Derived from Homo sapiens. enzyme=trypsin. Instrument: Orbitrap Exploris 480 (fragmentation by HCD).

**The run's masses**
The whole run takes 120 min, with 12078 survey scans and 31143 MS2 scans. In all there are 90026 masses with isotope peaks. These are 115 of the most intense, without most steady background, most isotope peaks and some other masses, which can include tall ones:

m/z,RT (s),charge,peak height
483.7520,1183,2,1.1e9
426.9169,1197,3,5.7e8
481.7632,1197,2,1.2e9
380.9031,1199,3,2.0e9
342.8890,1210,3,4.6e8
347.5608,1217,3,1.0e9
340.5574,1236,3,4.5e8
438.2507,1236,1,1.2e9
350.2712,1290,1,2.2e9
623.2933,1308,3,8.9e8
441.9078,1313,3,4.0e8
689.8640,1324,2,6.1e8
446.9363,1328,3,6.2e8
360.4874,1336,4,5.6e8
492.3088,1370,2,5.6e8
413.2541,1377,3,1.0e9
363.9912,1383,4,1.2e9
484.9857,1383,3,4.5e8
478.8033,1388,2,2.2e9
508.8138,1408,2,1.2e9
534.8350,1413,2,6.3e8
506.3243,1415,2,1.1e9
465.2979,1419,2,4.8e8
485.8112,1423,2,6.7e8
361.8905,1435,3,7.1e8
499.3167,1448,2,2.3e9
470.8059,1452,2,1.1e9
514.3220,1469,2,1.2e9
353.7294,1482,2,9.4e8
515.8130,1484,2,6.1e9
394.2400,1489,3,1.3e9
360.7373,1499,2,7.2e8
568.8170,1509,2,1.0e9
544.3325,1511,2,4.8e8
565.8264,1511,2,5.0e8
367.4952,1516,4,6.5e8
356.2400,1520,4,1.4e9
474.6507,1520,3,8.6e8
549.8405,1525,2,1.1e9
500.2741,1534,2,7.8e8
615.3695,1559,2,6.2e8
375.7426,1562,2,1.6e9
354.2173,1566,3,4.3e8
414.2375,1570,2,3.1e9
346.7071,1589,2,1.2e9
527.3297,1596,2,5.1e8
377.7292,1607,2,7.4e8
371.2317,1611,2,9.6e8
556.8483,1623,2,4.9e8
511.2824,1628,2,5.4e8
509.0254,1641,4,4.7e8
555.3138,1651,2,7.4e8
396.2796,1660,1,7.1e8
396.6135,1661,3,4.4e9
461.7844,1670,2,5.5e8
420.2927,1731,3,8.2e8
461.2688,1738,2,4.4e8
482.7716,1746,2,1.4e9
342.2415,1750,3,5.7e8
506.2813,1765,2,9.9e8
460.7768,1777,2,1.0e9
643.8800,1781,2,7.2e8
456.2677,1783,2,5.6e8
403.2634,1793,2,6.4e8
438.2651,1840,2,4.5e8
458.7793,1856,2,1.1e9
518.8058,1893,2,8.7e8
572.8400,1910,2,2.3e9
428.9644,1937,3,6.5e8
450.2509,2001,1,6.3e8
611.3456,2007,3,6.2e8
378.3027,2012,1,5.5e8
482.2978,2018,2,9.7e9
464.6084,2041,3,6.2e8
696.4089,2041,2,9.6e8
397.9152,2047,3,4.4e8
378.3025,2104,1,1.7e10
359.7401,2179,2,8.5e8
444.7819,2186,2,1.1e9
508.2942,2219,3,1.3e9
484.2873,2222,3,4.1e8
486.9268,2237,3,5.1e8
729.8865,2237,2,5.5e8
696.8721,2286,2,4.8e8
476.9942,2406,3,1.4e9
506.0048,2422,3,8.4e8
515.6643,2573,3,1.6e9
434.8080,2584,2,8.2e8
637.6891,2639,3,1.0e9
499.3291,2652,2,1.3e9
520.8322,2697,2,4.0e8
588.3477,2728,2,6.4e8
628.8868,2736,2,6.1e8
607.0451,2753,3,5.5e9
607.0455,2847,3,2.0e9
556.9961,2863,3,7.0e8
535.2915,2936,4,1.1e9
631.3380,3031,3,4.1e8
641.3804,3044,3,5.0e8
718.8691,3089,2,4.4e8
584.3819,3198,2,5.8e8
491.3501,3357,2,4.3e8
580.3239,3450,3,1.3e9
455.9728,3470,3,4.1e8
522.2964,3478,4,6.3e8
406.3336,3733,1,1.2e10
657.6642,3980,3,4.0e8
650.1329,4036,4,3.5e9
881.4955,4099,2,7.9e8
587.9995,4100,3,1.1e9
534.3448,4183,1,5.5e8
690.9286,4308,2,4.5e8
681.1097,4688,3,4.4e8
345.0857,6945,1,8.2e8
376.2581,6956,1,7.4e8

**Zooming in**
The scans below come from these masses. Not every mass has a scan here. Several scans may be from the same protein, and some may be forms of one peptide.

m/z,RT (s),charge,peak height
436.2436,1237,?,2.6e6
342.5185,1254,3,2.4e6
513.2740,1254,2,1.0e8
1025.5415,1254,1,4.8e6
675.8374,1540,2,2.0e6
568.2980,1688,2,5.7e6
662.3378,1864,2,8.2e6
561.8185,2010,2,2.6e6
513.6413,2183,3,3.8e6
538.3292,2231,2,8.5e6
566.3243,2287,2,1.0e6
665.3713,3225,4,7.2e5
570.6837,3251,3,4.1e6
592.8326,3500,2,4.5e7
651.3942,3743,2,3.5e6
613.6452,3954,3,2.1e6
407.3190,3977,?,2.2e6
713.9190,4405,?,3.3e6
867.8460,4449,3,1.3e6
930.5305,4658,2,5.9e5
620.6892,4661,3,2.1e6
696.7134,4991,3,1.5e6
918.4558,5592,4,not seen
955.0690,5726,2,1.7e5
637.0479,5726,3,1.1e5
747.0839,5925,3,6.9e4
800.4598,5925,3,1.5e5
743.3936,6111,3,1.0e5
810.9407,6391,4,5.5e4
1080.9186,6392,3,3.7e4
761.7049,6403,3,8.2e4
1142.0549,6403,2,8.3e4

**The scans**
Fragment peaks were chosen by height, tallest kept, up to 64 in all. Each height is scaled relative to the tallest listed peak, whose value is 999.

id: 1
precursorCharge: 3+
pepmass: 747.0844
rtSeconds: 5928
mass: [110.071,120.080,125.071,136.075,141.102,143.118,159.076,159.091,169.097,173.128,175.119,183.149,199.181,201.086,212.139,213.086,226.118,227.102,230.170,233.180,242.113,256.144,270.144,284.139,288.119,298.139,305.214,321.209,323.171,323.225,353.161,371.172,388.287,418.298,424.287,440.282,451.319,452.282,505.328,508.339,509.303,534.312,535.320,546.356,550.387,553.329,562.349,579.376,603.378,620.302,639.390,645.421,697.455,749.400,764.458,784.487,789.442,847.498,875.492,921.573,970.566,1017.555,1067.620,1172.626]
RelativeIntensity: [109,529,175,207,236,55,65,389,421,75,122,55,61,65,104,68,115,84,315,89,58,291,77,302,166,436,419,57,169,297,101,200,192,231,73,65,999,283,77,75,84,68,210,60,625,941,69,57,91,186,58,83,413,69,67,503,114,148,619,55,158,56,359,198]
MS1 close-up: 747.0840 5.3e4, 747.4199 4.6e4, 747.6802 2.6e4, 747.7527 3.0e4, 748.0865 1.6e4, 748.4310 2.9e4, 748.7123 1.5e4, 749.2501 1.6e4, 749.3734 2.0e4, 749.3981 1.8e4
Peak labels: y(1) +K[TMTpro] = 451.319, y(2) +V = 550.387, y(3) +F = 697.455, y(4) +S = 784.487, y(5) +W = 970.566, y(6) +P = 1067.620, y(6)++ = 534.312, b(1) +[TMTpro]-F = 452.282, b(2) +T = 553.329, b(5) +PPQ = 875.492, b(8) +PAE = 1172.626, b(2)-H2O = 535.320, a(1) = 424.287, a(5) = 847.498, int. PA-CO = 141.102, int. PA = 169.097, int. AE = 201.086, int. PQ = 226.118, int. EP = 227.102, int. PW-CO = 256.144, int. PW = 284.139, int. PAE = 298.139, int. PPQ = 323.171, int. PWS-H2O = 353.161, int. PWS = 371.172, int. PPQPAE = 620.302, imm(F) = 120.080, imm(W) = 159.091, tag ion = 305.214
What it could be:
* [TMTpro]-FTPPQPAEPWSFVK[TMTpro], probability 0.99

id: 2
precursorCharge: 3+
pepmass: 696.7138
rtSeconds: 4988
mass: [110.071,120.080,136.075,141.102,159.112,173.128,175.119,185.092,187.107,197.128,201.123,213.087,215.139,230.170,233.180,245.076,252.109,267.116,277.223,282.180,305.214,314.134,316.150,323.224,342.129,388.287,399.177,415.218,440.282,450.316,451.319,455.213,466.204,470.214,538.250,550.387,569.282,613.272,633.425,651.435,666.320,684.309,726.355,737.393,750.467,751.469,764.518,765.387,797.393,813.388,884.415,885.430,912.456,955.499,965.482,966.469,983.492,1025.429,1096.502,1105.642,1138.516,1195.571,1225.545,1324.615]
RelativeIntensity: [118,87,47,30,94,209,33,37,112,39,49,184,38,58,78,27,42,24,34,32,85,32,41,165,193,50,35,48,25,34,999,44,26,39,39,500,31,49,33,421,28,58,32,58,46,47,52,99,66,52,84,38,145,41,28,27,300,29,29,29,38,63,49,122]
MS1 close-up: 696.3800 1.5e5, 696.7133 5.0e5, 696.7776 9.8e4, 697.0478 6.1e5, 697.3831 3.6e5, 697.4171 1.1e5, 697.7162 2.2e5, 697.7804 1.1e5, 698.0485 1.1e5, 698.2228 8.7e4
Peak labels: y(1) +K[TMTpro] = 451.319, y(2) +V = 550.387, y(3) +T = 651.435, y(4) +L = 764.518, y(7) +PDE = 1105.642, b(2) +VS = 187.107, b(4) +LD = 415.218, b(7) +VNH = 765.387, b(8) +F = 912.456, b(9) +A = 983.492, b(11) +PD = 1195.571, b(12) +E = 1324.615, y(3)-H2O = 633.425, b(3)-H2O = 282.180, b(9)-H2O = 965.482, b(9)-NH3 = 966.469, a(2) = 159.112, a(7) = 737.393, a(9) = 955.499, int. SL-CO = 173.128, int. PD-CO = 185.092, int. LT-H2O = 197.128, int. SL = 201.123, int. PD = 213.087, int. LT = 215.139, int. DE = 245.076, int. NH = 252.109, int. SLD = 316.150, int. PDE = 342.129, int. NHF = 399.177, int. PDEL = 455.213, int. DVNH = 466.204, int. NHFA = 470.214, imm(H) = 110.071, imm(F) = 120.080, tag ion = 305.214
What it could be:
* VSLDVNHFAPDELTVK[TMTpro], probability 0.99

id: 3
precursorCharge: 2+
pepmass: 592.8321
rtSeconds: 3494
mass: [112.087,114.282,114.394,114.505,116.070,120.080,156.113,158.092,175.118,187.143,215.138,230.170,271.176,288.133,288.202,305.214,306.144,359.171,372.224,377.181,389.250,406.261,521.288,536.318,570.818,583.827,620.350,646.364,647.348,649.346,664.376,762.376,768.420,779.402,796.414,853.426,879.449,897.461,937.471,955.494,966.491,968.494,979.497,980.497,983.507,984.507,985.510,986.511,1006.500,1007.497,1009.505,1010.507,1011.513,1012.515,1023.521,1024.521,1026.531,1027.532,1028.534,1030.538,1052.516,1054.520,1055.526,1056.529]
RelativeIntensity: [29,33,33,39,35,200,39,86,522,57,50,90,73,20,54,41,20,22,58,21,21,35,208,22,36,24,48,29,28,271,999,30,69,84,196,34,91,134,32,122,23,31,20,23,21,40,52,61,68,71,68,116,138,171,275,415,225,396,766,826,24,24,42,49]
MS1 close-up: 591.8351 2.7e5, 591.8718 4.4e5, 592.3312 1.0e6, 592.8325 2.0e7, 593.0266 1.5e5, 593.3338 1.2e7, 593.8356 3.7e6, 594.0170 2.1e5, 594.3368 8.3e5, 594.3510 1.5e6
Peak labels: y(1) +R = 175.118, y(2) +L = 288.202, y(3) +T = 389.250, y(4) +F = 536.318, y(6) +AG = 664.376, y(7) +D = 779.402, b(1) +[TMTpro]-T = 406.261, b(2) +D = 521.288, b(4) +AG = 649.346, b(5) +F = 796.414, b(6) +T = 897.461, y(1)-NH3 = 158.092, y(2)-NH3 = 271.176, y(3)-NH3 = 372.224, y(6)-H2O = 646.364, y(6)-NH3 = 647.348, y(7)-NH3 = 762.376, b(6)-H2O = 879.449, a(5) = 768.420, precursor-H2O++ = 583.827, int. GFT-H2O = 288.133, int. GFT = 306.144, int. AGFT = 377.181, imm(R-NH3) = 112.087, imm(F) = 120.080, tag ion = 305.214
What it could be:
* [TMTpro]-TDAGFTLR, probability 0.99

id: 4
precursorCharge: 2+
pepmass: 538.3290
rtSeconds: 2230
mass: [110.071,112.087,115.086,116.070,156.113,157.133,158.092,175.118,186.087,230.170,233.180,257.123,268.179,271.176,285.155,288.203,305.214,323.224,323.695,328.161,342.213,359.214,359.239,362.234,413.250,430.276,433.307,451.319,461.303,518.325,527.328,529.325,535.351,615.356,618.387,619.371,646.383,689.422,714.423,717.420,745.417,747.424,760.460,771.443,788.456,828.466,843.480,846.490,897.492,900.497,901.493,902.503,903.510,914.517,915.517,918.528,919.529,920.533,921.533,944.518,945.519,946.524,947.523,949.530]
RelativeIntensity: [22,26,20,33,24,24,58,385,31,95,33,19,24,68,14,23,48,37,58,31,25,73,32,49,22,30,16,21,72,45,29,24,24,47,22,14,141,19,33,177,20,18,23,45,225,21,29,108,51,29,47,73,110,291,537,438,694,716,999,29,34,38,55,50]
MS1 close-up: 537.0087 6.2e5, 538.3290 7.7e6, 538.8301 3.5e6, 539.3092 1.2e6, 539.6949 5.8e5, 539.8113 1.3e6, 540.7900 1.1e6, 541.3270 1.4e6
Peak labels: y(1) +R = 175.118, y(2) +I = 288.203, y(3) +A = 359.239, y(4) +A = 430.276, y(6) +GQ = 615.356, y(7) +V = 714.423, b(1) +[TMTpro]-G = 362.234, b(2) +V = 461.303, b(3) +G = 518.325, b(4) +Q = 646.383, b(5) +A = 717.420, b(6) +A = 788.456, y(1)-NH3 = 158.092, y(2)-NH3 = 271.176, y(3)-NH3 = 342.213, y(4)-NH3 = 413.250, a(2) = 433.307, a(4) = 618.387, a(5) = 689.422, a(6) = 760.460, precursor-H2O++ = 529.325, int. GQA = 257.123, int. VGQ = 285.155, int. GQAA = 328.161, imm(R-NH3) = 112.087, tag ion = 305.214
What it could be:
* [TMTpro]-GVGQAAIR, probability 0.99

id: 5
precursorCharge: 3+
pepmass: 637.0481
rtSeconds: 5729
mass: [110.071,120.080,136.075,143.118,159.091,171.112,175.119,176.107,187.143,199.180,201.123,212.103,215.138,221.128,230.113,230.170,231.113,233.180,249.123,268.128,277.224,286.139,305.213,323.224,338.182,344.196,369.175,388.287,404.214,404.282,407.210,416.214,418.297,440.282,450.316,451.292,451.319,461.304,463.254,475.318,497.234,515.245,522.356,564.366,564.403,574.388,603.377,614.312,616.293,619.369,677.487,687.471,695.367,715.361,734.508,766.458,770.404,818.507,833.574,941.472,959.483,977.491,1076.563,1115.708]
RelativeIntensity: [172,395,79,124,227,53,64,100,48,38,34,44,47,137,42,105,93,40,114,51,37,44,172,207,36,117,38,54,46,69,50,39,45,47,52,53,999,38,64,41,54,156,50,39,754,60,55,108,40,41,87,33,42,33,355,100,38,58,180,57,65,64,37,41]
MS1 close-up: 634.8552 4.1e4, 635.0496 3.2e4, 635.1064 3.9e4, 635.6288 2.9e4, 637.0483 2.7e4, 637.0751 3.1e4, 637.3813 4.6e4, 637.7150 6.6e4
Peak labels: y(1) +K[TMTpro] = 451.319, y(2) +L = 564.403, y(3) +I = 677.487, y(4) +G = 734.508, y(5) +V = 833.574, b(2) +FT = 249.123, b(4) +IT = 463.254, b(9) = 977.491, b(10) +V = 1076.563, b(2)-H2O = 231.113, b(3)-H2O = 344.196, b(9)-H2O = 959.483, a(2) = 221.128, int. GI-CO = 143.118, int. GI = 171.112, int. TI-CO = 187.143, int. TQ-H2O = 212.103, int. TI = 215.138, int. TQ = 230.113, int. TPS-H2O = 268.128, int. TPS = 286.139, int. PSTTQ = 515.245, int. PSTTQV = 614.312, imm(F) = 120.080, tag ion = 305.213
What it could be:
* FTITPSTTQVVGILK[TMTpro], probability 0.99

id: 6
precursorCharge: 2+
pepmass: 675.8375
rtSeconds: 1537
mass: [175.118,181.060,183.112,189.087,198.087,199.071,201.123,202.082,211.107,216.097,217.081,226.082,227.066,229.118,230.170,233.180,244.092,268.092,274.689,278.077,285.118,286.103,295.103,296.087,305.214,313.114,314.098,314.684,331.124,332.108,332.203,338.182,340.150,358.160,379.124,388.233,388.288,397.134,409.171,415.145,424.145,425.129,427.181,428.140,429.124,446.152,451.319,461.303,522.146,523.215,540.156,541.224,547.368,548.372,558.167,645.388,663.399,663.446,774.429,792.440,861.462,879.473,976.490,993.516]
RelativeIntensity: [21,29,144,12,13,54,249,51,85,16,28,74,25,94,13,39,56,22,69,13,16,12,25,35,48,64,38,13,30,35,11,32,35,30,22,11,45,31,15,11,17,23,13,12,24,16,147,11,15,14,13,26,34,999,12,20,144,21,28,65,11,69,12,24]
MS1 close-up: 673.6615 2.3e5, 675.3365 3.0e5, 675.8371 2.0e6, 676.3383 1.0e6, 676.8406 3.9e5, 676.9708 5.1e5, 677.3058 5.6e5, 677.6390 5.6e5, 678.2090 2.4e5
Peak labels: y(1) +K[TMTpro] = 451.319, y(2) +P = 548.372, y(3) +D = 663.399, y(4) +E = 792.440, y(5) +S = 879.473, y(6) +N = 993.516, b(2) +EV = 229.118, b(3) +E = 358.160, y(3)-H2O = 645.388, y(4)-H2O = 774.429, y(5)-H2O = 861.462, y(6)-NH3 = 976.490, b(2)-H2O = 211.107, b(3)-H2O = 340.150, b(5)-H2O = 541.224, a(2) = 201.123, int. SE-CO = 189.087, int. SE-H2O = 199.071, int. NS = 202.082, int. EN-CO = 216.097, int. SE = 217.081, int. EN-H2O = 226.082, int. EN = 244.092, int. ENS-H2O = 313.114, int. SED-H2O = 314.098, int. ENS = 331.124, int. SED = 332.108, int. NSED = 446.152, tag ion = 305.214
What it could be:
* EVENSEDPK[TMTpro], probability 0.99

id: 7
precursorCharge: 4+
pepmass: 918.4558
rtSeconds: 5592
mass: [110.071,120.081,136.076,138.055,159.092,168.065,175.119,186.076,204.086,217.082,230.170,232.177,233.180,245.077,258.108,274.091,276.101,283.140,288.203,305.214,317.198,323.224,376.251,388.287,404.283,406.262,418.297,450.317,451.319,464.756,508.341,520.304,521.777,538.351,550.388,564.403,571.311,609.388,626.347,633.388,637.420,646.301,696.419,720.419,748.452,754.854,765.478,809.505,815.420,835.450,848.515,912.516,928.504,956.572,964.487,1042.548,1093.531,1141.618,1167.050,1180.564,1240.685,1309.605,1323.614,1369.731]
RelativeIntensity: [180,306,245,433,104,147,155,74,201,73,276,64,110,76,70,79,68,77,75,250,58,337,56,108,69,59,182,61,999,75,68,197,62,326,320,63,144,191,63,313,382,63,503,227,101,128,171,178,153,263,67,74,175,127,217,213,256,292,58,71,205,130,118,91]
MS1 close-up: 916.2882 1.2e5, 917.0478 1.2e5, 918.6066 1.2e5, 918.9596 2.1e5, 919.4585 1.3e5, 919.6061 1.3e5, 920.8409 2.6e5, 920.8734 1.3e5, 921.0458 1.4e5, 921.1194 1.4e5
Peak labels: y(1) +K[TMTpro] = 451.319, y(2) +V = 550.388, y(3) +S = 637.420, y(4) +Q = 765.478, y(5) +M[Oxidation] = 912.516, b(1) +[TMTpro]-T = 406.262, b(2) +N = 520.304, b(3) +I = 633.388, b(4) +S = 720.419, b(5) +D = 835.450, b(6) +E = 964.487, b(7) +E = 1093.531, b(8) +S = 1180.564, b(9) +E = 1309.605, b(18)++ = 1167.050, b(21)++ +AQN = 1323.614, y(4)-NH3 = 748.452, y(5)-CH4SO = 848.515, imm(H) = 110.071, tag ion = 305.214
What it could be:
* [TMTpro]-TNISDEESEQATEMLVHNAQNLM[Oxidation]QSVK[TMTpro], probability 0.99

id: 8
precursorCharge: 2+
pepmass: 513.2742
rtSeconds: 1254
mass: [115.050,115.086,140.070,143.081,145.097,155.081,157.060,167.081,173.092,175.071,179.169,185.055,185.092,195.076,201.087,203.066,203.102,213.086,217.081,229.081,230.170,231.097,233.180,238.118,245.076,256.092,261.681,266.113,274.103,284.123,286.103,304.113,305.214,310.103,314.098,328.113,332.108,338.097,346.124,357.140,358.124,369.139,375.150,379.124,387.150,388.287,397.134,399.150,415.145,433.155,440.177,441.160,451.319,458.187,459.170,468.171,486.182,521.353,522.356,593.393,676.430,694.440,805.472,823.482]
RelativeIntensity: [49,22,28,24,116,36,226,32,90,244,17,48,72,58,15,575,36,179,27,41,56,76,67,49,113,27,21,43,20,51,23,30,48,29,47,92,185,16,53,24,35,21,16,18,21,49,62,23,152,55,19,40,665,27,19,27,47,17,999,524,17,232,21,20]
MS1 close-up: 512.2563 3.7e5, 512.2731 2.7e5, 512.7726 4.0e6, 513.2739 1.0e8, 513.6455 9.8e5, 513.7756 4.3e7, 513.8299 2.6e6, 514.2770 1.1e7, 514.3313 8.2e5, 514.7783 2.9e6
Peak labels: y(1) +K[TMTpro] = 451.319, y(2) +A = 522.356, y(3) +A = 593.393, y(4) +T = 694.440, y(5) +E = 823.482, b(2) +SD = 203.066, b(3) +E = 332.108, b(4) +T = 433.155, y(4)-H2O = 676.430, y(5)-H2O = 805.472, b(2)-H2O = 185.055, b(3)-H2O = 314.098, b(4)-H2O = 415.145, b(5)-H2O = 486.182, a(2) = 175.071, a(3) = 304.113, int. AA-CO = 115.086, int. AA = 143.081, int. TA-CO = 145.097, int. TA-H2O = 155.081, int. TA = 173.092, int. ET-CO = 203.102, int. ET-H2O = 213.086, int. DE-CO = 217.081, int. ET = 231.097, int. DE = 245.076, int. DET-H2O = 328.113, int. DET = 346.124, tag ion = 305.214
What it could be:
* SDETAAK[TMTpro], probability 0.98

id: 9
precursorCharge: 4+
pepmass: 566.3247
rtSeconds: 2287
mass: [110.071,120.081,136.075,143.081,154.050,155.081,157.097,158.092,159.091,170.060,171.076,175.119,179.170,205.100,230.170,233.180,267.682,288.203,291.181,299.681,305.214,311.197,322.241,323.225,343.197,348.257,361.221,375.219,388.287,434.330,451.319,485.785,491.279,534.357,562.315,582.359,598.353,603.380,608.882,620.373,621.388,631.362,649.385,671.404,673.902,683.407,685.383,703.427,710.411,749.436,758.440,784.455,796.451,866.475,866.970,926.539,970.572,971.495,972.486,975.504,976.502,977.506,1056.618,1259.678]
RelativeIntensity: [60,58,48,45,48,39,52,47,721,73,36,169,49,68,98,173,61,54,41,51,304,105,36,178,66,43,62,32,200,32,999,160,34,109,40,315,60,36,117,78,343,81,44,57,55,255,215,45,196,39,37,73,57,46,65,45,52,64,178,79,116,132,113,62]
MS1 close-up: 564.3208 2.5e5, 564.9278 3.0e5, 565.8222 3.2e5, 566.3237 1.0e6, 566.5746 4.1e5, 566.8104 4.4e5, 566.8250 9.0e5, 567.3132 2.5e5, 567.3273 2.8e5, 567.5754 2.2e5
Peak labels: none
What it could be: no peptide assigned

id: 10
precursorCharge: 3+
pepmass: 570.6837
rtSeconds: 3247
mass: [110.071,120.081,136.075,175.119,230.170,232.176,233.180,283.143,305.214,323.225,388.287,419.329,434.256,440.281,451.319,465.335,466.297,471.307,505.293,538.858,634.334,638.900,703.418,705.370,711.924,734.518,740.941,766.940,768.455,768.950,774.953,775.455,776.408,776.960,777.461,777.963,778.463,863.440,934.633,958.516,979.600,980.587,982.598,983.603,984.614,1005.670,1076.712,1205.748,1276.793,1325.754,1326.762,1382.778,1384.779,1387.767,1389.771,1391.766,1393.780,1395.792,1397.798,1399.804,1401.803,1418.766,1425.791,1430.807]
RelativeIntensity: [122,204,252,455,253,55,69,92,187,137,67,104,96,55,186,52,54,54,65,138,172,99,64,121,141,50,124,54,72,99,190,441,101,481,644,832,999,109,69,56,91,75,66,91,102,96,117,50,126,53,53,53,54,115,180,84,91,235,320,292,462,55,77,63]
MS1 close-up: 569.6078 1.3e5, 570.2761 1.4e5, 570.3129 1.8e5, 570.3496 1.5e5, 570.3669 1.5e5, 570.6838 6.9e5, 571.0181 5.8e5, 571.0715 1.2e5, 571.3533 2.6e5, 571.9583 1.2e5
Peak labels: none
What it could be: no confident match

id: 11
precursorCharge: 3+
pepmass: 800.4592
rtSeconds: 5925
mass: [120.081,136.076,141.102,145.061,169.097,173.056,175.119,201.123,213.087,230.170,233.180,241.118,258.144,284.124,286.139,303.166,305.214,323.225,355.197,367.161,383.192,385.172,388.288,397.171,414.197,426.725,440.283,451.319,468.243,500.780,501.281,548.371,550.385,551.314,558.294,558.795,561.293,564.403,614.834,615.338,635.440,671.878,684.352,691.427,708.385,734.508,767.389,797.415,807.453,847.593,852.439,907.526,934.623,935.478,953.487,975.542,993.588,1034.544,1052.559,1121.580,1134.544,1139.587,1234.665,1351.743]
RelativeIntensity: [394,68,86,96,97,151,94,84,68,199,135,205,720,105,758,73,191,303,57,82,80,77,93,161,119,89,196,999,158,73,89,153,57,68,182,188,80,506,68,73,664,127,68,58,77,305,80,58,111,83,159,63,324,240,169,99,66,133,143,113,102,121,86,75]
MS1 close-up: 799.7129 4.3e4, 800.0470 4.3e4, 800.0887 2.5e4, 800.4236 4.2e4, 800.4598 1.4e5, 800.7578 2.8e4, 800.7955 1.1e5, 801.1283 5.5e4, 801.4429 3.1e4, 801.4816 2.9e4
Peak labels: none
What it could be: unassigned

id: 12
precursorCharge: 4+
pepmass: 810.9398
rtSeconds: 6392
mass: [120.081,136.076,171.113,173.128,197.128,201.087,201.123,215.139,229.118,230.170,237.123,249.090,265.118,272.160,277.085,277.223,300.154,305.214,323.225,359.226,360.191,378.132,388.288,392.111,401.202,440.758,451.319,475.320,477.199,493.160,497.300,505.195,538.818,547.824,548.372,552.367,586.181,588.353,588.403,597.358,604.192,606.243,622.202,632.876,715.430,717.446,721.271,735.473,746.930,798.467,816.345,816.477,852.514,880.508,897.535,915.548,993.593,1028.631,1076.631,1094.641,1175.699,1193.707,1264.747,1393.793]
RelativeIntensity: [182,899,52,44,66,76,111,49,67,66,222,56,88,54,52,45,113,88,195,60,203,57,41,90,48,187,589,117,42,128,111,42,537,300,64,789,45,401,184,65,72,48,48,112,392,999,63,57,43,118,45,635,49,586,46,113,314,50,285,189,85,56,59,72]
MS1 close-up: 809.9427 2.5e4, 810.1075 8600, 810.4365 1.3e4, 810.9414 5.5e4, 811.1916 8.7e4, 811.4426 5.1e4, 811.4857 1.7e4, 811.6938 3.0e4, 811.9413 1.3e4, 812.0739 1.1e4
Peak labels: y(1) +K[TMTpro] = 451.319, y(2) +T = 552.367, y(3) +Y = 715.430, y(4) +T = 816.477, y(5) +V = 915.548, y(6) +L = 1028.631, b(2) +[TMTpro]-GI = 475.320, b(3) +L = 588.403, b(4) +E = 717.446, b(5) +Y = 880.508, b(6) +L = 993.593, b(7) +T = 1094.641, b(8) +V = 1193.707, b(9) +A = 1264.747, b(10) +E = 1393.793, y(4)-H2O = 798.467, y(5)-H2O = 897.535, b(7)-H2O = 1076.631, b(8)-H2O = 1175.699, a(5) = 852.514, int. VA = 171.113, int. TV-CO = 173.128, int. LT-H2O = 197.128, int. AE = 201.087, int. TV = 201.123, int. LT = 215.139, int. EV = 229.118, int. TY-CO = 237.123, int. TM[Oxidation] = 249.090, int. TY = 265.118, int. TVA = 272.160, int. M[Oxidation]E = 277.085, int. VAE = 300.154, int. ETM[Oxidation] = 378.132, int. M[Oxidation]ED = 392.111, int. TVAE = 401.202, int. VETM[Oxidation] = 477.199, int. TM[Oxidation]ED = 493.160, int. M[Oxidation]EDL = 505.195, imm(Y) = 136.076, tag ion = 305.214
What it could be:
* [TMTpro]-GILEYLTVAEVVETM[Oxidation]EDLVTYTK[TMTpro], probability 0.99

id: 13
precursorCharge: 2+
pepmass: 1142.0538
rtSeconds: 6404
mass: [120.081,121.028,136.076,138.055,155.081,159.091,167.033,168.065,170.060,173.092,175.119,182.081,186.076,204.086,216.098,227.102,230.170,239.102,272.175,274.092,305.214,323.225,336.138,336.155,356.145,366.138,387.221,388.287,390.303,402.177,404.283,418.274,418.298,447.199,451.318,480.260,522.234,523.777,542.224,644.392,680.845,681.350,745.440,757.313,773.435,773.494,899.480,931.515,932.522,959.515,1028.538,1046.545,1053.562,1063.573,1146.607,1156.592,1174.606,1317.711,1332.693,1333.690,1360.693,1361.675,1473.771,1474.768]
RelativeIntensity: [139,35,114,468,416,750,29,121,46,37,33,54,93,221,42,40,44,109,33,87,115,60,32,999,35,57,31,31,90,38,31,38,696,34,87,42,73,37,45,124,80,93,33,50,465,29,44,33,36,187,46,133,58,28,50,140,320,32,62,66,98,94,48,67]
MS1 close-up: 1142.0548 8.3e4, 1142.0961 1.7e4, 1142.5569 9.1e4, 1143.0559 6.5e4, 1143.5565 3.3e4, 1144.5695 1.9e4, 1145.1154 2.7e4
Peak labels: y(1) +Y = 182.081, y(2) +G = 239.102, y(3) +P = 336.155, y(4) +W = 522.234, b(1) +[TMTpro]-L = 418.298, b(3) +PE = 644.392, b(4) +E = 773.435, b(5) +W = 959.515, b(6) +S = 1046.545, b(7) +Q = 1174.606, b(8) +W = 1360.693, b(9) +L = 1473.771, b(6)-H2O = 1028.538, b(7)-H2O = 1156.592, a(1) = 390.303, a(4) = 745.440, a(5) = 931.515, a(7) = 1146.607, a(8) = 1332.693, int. PG = 155.081, int. SQ = 216.098, int. PE = 227.102, int. PEE = 356.145, int. WSQ = 402.177, int. PEEW = 542.224, int. PEEWSQ = 757.313, imm(Y) = 136.076, imm(W) = 159.091, tag ion = 305.214, a(5) M+1 = 932.522, a(8) M+1 = 1333.690, b(9) M+1 = 1474.768
What it could be:
* [TMTpro]-LPEEWSQWLGGSSWPGY, probability 0.99

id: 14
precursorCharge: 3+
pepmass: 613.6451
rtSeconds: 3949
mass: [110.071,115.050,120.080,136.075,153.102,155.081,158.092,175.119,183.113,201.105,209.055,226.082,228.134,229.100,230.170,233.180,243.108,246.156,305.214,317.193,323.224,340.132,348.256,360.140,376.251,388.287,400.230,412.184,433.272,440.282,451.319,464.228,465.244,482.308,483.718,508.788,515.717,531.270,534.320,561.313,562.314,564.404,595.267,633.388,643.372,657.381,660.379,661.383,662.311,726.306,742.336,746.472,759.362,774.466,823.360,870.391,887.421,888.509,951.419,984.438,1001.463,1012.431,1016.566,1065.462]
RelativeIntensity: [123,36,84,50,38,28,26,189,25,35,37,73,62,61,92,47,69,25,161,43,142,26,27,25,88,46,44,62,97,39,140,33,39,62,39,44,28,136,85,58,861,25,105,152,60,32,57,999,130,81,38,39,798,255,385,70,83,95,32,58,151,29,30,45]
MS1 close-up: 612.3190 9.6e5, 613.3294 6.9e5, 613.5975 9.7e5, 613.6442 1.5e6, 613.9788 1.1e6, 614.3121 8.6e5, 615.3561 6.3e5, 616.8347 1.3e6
Peak labels: y(1) +R = 175.119, y(2) +A = 246.156, y(3) +A = 317.193, y(4) +M[Oxidation] = 464.228, y(5) +M = 595.267, y(6) +M = 726.306, y(7) +P = 823.360, y(7)++ = 412.184, y(8) +Q = 951.419, y(9) +N = 1065.462, b(1) +[TMTpro]-A = 376.251, b(2) +G = 433.272, b(3) +E = 562.314, b(4) +V = 661.383, b(5) +I = 774.466, b(6) +N = 888.509, b(7) +Q = 1016.566, y(1)-NH3 = 158.092, y(4)-CH4SO = 400.230, y(5)-CH4SO = 531.270, y(6)-CH4SO = 662.311, y(7)-CH4SO = 759.362, y(8)-CH4SO = 887.421, y(9)-CH4SO = 1001.463, b(4)-H2O = 643.372, a(1) = 348.256, a(3) = 534.320, a(4) = 633.388, a(5) = 746.472, int. PM-CO = 201.105, int. IN = 228.134, int. PM = 229.100, int. NQ = 243.108, int. PMM = 360.140, tag ion = 305.214
What it could be:
* [TMTpro]-AGEVINQPMMM[Oxidation]AAR, probability 0.95

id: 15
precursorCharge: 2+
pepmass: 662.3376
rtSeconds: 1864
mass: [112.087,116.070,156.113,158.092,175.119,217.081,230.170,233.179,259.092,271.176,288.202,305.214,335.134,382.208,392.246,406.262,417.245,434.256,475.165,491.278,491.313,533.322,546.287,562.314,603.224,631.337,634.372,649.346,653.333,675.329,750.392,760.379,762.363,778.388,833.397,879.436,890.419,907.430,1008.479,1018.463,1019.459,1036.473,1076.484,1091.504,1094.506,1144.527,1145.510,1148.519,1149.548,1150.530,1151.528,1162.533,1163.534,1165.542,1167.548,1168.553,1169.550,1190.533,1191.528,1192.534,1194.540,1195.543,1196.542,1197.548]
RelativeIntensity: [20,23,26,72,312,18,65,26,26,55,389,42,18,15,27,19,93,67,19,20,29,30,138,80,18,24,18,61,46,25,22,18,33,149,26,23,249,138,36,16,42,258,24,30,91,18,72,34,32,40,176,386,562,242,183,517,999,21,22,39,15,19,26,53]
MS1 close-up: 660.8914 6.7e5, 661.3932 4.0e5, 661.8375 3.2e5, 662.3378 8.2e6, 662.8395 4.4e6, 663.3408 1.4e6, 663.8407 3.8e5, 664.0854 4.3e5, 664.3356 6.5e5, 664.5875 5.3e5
Peak labels: y(1) +R = 175.119, y(2) +I = 288.202, y(3) +E = 417.245, y(4) +E = 546.287, y(5) +E = 675.329, y(6) +S = 762.363, y(7) +A = 833.397, y(8) +G = 890.419, b(1) +[TMTpro]-E = 434.256, b(2) +G = 491.278, b(3) +A = 562.314, b(4) +S = 649.346, b(5) +E = 778.388, b(6) +E = 907.430, b(7) +E = 1036.473, b(8) +I = 1149.548, y(1)-NH3 = 158.092, y(2)-NH3 = 271.176, b(4)-H2O = 631.337, b(5)-H2O = 760.379, b(7)-H2O = 1018.463, a(1) = 406.262, a(5) = 750.392, a(6) = 879.436, a(7) = 1008.479, precursor-H2O++ = 653.333, int. SEEE = 475.165, imm(R-NH3) = 112.087, tag ion = 305.214
What it could be:
* [TMTpro]-EGASEEEIR, probability 0.99

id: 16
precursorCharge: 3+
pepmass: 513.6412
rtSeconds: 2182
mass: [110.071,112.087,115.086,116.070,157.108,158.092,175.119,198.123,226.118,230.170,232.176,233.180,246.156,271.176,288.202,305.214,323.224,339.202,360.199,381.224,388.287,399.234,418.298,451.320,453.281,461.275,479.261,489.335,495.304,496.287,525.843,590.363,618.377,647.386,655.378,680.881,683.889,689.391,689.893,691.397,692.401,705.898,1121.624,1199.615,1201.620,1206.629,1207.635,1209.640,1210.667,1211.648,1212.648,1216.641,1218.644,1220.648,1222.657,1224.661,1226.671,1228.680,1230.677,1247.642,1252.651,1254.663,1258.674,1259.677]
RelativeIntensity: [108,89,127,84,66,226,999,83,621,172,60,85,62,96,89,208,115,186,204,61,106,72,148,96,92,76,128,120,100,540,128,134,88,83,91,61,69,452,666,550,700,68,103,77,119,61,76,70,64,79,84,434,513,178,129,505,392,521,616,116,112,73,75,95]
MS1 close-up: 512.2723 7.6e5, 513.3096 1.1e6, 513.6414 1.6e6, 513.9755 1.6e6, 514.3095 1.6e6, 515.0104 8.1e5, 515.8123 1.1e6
Peak labels: y(1) +R = 175.119, y(2) +A = 246.156, y(3) +N = 360.199, y(5)++ +K[TMTpro]E = 461.275, y(7) +AE = 1121.624, b(1) +[TMTpro]-L = 418.298, b(2) +A = 489.335, b(3) +E = 618.377, b(4)++ +K[TMTpro] = 525.843, b(5)++ +E = 590.363, b(6)++ +N = 647.386, y(1)-H2O = 157.108, y(1)-NH3 = 158.092, imm(R-NH3) = 112.087, tag ion = 305.214
What it could be:
* [TMTpro]-LAEK[TMTpro]ENAR, probability 0.99

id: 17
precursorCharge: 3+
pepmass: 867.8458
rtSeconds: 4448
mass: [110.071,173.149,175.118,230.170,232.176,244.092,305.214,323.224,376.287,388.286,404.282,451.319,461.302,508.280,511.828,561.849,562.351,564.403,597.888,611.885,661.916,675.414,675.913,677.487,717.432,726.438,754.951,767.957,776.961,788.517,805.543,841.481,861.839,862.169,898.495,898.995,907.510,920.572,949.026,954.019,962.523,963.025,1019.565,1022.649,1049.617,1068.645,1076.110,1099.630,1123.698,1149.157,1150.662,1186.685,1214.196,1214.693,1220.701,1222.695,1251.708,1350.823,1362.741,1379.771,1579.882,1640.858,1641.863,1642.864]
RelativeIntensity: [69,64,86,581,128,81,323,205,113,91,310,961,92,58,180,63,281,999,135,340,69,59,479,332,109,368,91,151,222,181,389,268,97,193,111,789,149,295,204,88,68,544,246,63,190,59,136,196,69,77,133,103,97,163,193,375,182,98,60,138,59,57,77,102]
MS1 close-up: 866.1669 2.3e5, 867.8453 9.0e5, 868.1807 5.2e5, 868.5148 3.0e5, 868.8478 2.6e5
Peak labels: y(1) +K[TMTpro] = 451.319, y(2) +L = 564.403, y(3) +I = 677.487, y(4) +Q = 805.543, y(5) +D = 920.572, y(6) +E = 1049.617, y(7) +T = 1150.662, y(8) +T = 1251.708, y(9) +Q = 1379.771, y(11) +TV = 1579.882, y(14)++ +GK[TMTpro]E = 1099.630, b(1) +[TMTpro]-V = 404.282, b(2) +G = 461.302, b(4) +K[TMTpro]E = 1022.649, b(4)++ = 511.828, b(5) +T = 1123.698, b(5)++ = 562.351, b(6)++ +V = 611.885, b(7) +Q = 1350.823, b(7)++ = 675.913, b(8)++ +T = 726.438, b(9)++ +T = 776.961, b(10)++ +E = 841.481, b(11)++ +D = 898.995, b(12)++ +Q = 963.025, b(13)++ +I = 1019.565, b(14)++ +L = 1076.110, y(4)-NH3 = 788.517, y(9)-NH3 = 1362.741, b(8)-H2O++ = 717.432, b(9)-H2O++ = 767.957, b(12)-H2O++ = 954.019, a(1) = 376.287, precursor-H2O+++ = 861.839, precursor-NH3+++ = 862.169, int. DQ = 244.092, tag ion = 305.214
What it could be:
* [TMTpro]-VGK[TMTpro]ETVQTTEDQILK[TMTpro], probability 0.99

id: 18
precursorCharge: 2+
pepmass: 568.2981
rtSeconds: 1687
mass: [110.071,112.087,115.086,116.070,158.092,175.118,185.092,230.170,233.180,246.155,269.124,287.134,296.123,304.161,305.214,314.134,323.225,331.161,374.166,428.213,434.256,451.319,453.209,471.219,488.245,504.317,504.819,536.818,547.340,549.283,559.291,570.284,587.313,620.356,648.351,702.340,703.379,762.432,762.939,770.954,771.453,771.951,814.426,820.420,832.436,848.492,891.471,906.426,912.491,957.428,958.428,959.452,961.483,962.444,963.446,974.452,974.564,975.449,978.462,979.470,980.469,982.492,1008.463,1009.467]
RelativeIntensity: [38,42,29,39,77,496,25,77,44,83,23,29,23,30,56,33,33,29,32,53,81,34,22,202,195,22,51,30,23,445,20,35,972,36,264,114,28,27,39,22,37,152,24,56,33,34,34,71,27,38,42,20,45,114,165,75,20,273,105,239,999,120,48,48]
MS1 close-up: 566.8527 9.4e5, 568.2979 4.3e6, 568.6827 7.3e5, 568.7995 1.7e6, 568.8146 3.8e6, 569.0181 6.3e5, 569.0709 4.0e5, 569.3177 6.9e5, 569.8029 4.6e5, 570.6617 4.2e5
Peak labels: y(1) +R = 175.118, y(2) +E = 304.161, y(4) +PS = 488.245, y(5) +V = 587.313, y(6) +D = 702.340, b(1) +[TMTpro]-E = 434.256, b(2) +D = 549.283, b(3) +V = 648.351, b(5) +PS = 832.436, b(6) +E = 961.483, y(1)-NH3 = 158.092, y(2)-NH3 = 287.134, y(3)-NH3 = 374.166, y(4)-NH3 = 471.219, y(5)-NH3 = 570.284, b(5)-H2O = 814.426, a(3) = 620.356, precursor-H2O++ = 559.291, int. PS = 185.092, int. PSE-H2O = 296.123, int. PSE = 314.134, imm(R-NH3) = 112.087, tag ion = 305.214
What it could be:
* [TMTpro]-EDVPSER, probability 0.98

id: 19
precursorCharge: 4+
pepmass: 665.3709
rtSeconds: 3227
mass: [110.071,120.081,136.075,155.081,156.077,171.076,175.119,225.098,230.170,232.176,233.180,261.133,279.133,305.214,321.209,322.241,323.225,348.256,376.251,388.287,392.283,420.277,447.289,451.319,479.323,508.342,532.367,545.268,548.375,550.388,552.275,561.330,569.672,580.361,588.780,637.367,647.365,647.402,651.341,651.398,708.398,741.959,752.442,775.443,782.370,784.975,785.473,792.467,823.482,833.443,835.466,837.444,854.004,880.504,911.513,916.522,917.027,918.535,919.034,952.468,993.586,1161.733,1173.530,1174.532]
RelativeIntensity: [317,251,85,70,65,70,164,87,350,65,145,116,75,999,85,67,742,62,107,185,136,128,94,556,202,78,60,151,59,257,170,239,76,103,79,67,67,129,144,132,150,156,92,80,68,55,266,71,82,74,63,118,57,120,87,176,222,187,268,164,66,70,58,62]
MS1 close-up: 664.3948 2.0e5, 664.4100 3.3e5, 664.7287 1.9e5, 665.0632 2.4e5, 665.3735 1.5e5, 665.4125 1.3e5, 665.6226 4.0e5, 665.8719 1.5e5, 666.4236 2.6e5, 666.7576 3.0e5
Peak labels: y(1) +K[TMTpro] = 451.319, y(2) +E = 580.361, y(3) +A = 651.398, y(4) +T = 752.442, y(5) +A = 823.482, y(6) +G = 880.504, y(7) +L = 993.586, y(9)++ +GK[TMTpro] = 741.959, y(10)++ +S = 785.473, y(11)++ +H = 854.004, y(11)+++ = 569.672, y(12)++ +N[Deamidated] = 911.513, b(1) +[TMTpro]-A = 376.251, b(2) +A = 447.289, b(3) +N = 561.330, b(4) +F = 708.398, b(5) +E = 837.444, b(6) +N[Deamidated] = 952.468, b(7)++ +H = 545.268, b(8)++ +S = 588.780, b(10)++ +GK[TMTpro] = 833.443, a(1) = 348.256, imm(H) = 110.071, imm(F) = 120.081, tag ion = 305.214
What it could be:
* [TMTpro]-AANFEN[Deamidated]HSGK[TMTpro]LGATAEK[TMTpro], probability 0.99

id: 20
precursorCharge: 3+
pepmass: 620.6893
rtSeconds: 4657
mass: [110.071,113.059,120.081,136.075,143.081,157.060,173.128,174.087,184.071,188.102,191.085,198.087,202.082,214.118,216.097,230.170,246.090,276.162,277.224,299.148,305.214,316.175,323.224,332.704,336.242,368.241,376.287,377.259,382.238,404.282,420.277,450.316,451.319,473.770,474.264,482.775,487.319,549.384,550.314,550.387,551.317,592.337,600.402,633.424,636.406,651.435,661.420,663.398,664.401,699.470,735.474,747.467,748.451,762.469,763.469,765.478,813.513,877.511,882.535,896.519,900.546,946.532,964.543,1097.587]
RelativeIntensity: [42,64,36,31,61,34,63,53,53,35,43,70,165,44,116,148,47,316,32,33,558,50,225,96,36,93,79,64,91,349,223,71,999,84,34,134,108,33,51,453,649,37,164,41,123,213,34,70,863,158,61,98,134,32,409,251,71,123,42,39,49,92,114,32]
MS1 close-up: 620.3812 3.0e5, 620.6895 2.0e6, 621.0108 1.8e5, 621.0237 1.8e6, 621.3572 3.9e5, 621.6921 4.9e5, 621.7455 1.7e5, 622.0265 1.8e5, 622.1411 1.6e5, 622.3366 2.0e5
Peak labels: y(1) +K[TMTpro] = 451.319, y(2) +V = 550.387, y(3) +T = 651.435, y(4) +N = 765.478, y(5) +M = 896.519, y(7) +NS = 1097.587, b(1) +[TMTpro]-V = 404.282, b(2) +M[Oxidation] = 551.317, b(3) +L = 664.401, b(4) +V = 763.469, b(5) +N = 877.511, b(6) +S = 964.543, y(3)-H2O = 633.424, y(4)-H2O = 747.467, y(4)-NH3 = 748.451, b(2)-CH4SO = 487.319, b(3)-CH4SO = 600.402, b(4)-CH4SO = 699.470, b(5)-CH4SO = 813.513, b(6)-CH4SO = 900.546, b(6)-H2O = 946.532, a(1) = 376.287, a(3) = 636.406, a(4) = 735.474, int. NS-CO = 174.087, int. NS-H2O = 184.071, int. NT-CO = 188.102, int. NT-H2O = 198.087, int. NS = 202.082, int. VN = 214.118, int. NT = 216.097, int. MN = 246.090, tag ion = 305.214
What it could be:
* [TMTpro]-VM[Oxidation]LVNSMNTVK[TMTpro], probability 0.99

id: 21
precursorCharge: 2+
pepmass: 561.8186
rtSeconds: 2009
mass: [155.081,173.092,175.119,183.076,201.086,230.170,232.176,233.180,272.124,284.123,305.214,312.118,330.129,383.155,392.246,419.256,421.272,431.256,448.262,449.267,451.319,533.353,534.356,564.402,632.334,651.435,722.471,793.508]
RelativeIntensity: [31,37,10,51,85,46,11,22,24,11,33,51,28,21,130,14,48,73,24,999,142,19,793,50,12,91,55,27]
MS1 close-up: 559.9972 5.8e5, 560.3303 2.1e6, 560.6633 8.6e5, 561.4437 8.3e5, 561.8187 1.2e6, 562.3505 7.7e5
Peak labels: y(1) +K[TMTpro] = 451.319, y(2) +I = 564.402, y(3) +S = 651.435, y(4) +A = 722.471, y(5) +A = 793.508, b(2) +EA = 201.086, b(3) +E = 330.129, b(2)-H2O = 183.076, b(3)-H2O = 312.118, b(4)-H2O = 383.155, a(2) = 173.092, int. AEA = 272.124, tag ion = 305.214
What it could be:
* EAEAASIK[TMTpro], probability 0.99

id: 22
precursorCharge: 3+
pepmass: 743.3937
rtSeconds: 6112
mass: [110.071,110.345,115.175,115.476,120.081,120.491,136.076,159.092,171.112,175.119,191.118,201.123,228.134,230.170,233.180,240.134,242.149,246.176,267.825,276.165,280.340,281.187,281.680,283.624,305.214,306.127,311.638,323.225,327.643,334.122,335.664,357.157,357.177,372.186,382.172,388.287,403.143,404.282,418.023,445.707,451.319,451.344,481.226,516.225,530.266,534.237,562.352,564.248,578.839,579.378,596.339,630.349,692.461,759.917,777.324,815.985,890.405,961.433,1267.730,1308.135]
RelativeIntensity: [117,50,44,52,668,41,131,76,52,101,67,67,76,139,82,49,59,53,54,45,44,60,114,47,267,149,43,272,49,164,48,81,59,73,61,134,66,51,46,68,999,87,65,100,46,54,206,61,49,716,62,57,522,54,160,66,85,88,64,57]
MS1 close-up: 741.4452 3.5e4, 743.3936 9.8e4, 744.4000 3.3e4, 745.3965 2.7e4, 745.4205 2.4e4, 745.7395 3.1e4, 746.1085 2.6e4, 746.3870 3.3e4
Peak labels: y(1) +K[TMTpro] = 451.319, y(2) +Q = 579.378, y(3) +L = 692.461, y(10) = 1267.730, b(2) +M[Oxidation]W = 334.122, b(4) +SI = 534.237, b(6) +EN = 777.324, b(7) +I = 890.405, y(2)-NH3 = 562.352, y(2)-NH3++ = 281.680, b(3)-CH4SO = 357.157, b(3)-H2O = 403.143, b(4)-H2O = 516.225, a(2) = 306.127, int. GL = 171.112, int. SI = 201.123, int. NI = 228.134, int. LQ = 242.149, int. IEN = 357.177, imm(F) = 120.081, imm(W) = 159.092, tag ion = 305.214
What it could be:
* M[Oxidation]WSIENIAFGSGGGLLQK[TMTpro], probability 0.70
* MW[Oxidation]SIENIAFGSGGGLLQK[TMTpro], probability 0.15
The site of the modification is ambiguous.

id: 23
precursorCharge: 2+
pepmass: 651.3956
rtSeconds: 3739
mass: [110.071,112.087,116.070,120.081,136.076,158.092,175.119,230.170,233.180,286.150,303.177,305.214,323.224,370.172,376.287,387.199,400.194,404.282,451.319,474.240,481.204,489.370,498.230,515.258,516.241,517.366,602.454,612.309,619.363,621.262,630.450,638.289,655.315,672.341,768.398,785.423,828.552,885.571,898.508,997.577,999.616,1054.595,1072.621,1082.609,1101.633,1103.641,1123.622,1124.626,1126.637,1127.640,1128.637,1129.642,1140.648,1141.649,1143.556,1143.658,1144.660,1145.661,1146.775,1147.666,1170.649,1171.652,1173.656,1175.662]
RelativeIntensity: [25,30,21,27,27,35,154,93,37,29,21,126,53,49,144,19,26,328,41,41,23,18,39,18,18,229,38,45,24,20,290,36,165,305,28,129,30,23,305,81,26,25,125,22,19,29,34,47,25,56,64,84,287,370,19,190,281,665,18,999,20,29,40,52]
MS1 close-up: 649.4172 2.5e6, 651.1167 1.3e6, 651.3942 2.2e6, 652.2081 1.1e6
Peak labels: y(1) +R = 175.119, y(2) +Q = 303.177, y(4) +GN = 474.240, y(6) +PT = 672.341, y(7) +L = 785.423, y(8) +L = 898.508, b(1) +[TMTpro]-V = 404.282, b(2) +L = 517.366, b(3) +L = 630.450, b(5) +PT = 828.552, b(6) +G = 885.571, b(7) +N = 999.616, y(1)-NH3 = 158.092, y(2)-NH3 = 286.150, y(3)-NH3 = 400.194, y(6)-NH3 = 655.315, y(7)-NH3 = 768.398, a(1) = 376.287, a(2) = 489.370, a(3) = 602.454, int. PTGN = 370.172, int. PTGNQ = 498.230, imm(R-NH3) = 112.087, tag ion = 305.214
What it could be:
* [TMTpro]-VLLPTGNQR, probability 0.99

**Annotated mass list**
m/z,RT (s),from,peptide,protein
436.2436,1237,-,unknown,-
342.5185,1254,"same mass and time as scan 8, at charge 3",SDETAAK[TMTpro],HSPB1
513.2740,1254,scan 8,SDETAAK[TMTpro],HSPB1
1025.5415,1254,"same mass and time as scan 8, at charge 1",SDETAAK[TMTpro],HSPB1
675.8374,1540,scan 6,EVENSEDPK[TMTpro],VCL
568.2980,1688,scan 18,[TMTpro]-EDVPSER,"CSN1S1 of Bos taurus, a contaminant"
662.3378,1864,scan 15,[TMTpro]-EGASEEEIR,CES1
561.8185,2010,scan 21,EAEAASIK[TMTpro],VCL
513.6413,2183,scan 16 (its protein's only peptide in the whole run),[TMTpro]-LAEK[TMTpro]ENAR,PGM2L1 (rests on one peptide)
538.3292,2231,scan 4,[TMTpro]-GVGQAAIR,VCL
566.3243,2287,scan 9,unknown,-
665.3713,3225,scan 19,[TMTpro]-AANFEN[Deamidated]HSGK[TMTpro]LGATAEK[TMTpro],VCL
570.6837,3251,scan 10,unknown,-
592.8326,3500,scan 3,[TMTpro]-TDAGFTLR,VCL
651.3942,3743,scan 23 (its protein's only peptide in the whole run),[TMTpro]-VLLPTGNQR,SMTN (rests on one peptide)
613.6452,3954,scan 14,[TMTpro]-AGEVINQPMMM[Oxidation]AAR,VCL
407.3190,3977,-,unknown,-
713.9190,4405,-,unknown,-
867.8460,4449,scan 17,[TMTpro]-VGK[TMTpro]ETVQTTEDQILK[TMTpro],VCL
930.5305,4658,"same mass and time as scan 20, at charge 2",[TMTpro]-VM[Oxidation]LVNSMNTVK[TMTpro],VCL
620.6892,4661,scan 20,[TMTpro]-VM[Oxidation]LVNSMNTVK[TMTpro],VCL
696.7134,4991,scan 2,VSLDVNHFAPDELTVK[TMTpro],HSPB1
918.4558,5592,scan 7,[TMTpro]-TNISDEESEQATEMLVHNAQNLM[Oxidation]QSVK[TMTpro],VCL
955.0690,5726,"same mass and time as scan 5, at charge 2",FTITPSTTQVVGILK[TMTpro],CAPZA2
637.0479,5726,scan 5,FTITPSTTQVVGILK[TMTpro],CAPZA2
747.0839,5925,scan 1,[TMTpro]-FTPPQPAEPWSFVK[TMTpro],CES1
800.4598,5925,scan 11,unknown,-
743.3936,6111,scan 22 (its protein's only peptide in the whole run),M[Oxidation]WSIENIAFGSGGGLLQK[TMTpro] (site uncertain),NAMPT (rests on one peptide)
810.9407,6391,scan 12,[TMTpro]-GILEYLTVAEVVETM[Oxidation]EDLVTYTK[TMTpro],VCL
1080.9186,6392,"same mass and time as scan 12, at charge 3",[TMTpro]-GILEYLTVAEVVETM[Oxidation]EDLVTYTK[TMTpro],VCL
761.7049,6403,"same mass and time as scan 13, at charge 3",[TMTpro]-LPEEWSQWLGGSSWPGY,HSPB1
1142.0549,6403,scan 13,[TMTpro]-LPEEWSQWLGGSSWPGY,HSPB1

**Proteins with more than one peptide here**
- Scans 1 and 15: 2 peptides of Liver carboxylesterase 1 (CES1, P23141). These scans cover residues 65-78 and 483-491 of its 567 residues.
- Scans 2, 8 and 13: 3 peptides of Heat shock protein beta-1 (HSPB1, P04792). These scans cover residues 38-54, 97-112 and 199-205 of its 205 residues.
- Scans 3, 4, 6, 7, 12, 14, 17, 19, 20 and 21: 10 peptides of Vinculin (VCL, P18206). These scans cover residues 57-71, 140-162, 189-199, 513-520, 630-646, 770-778, 890-903, 1077-1103, 1108-1115 and 1118-1125 of its 1134 residues.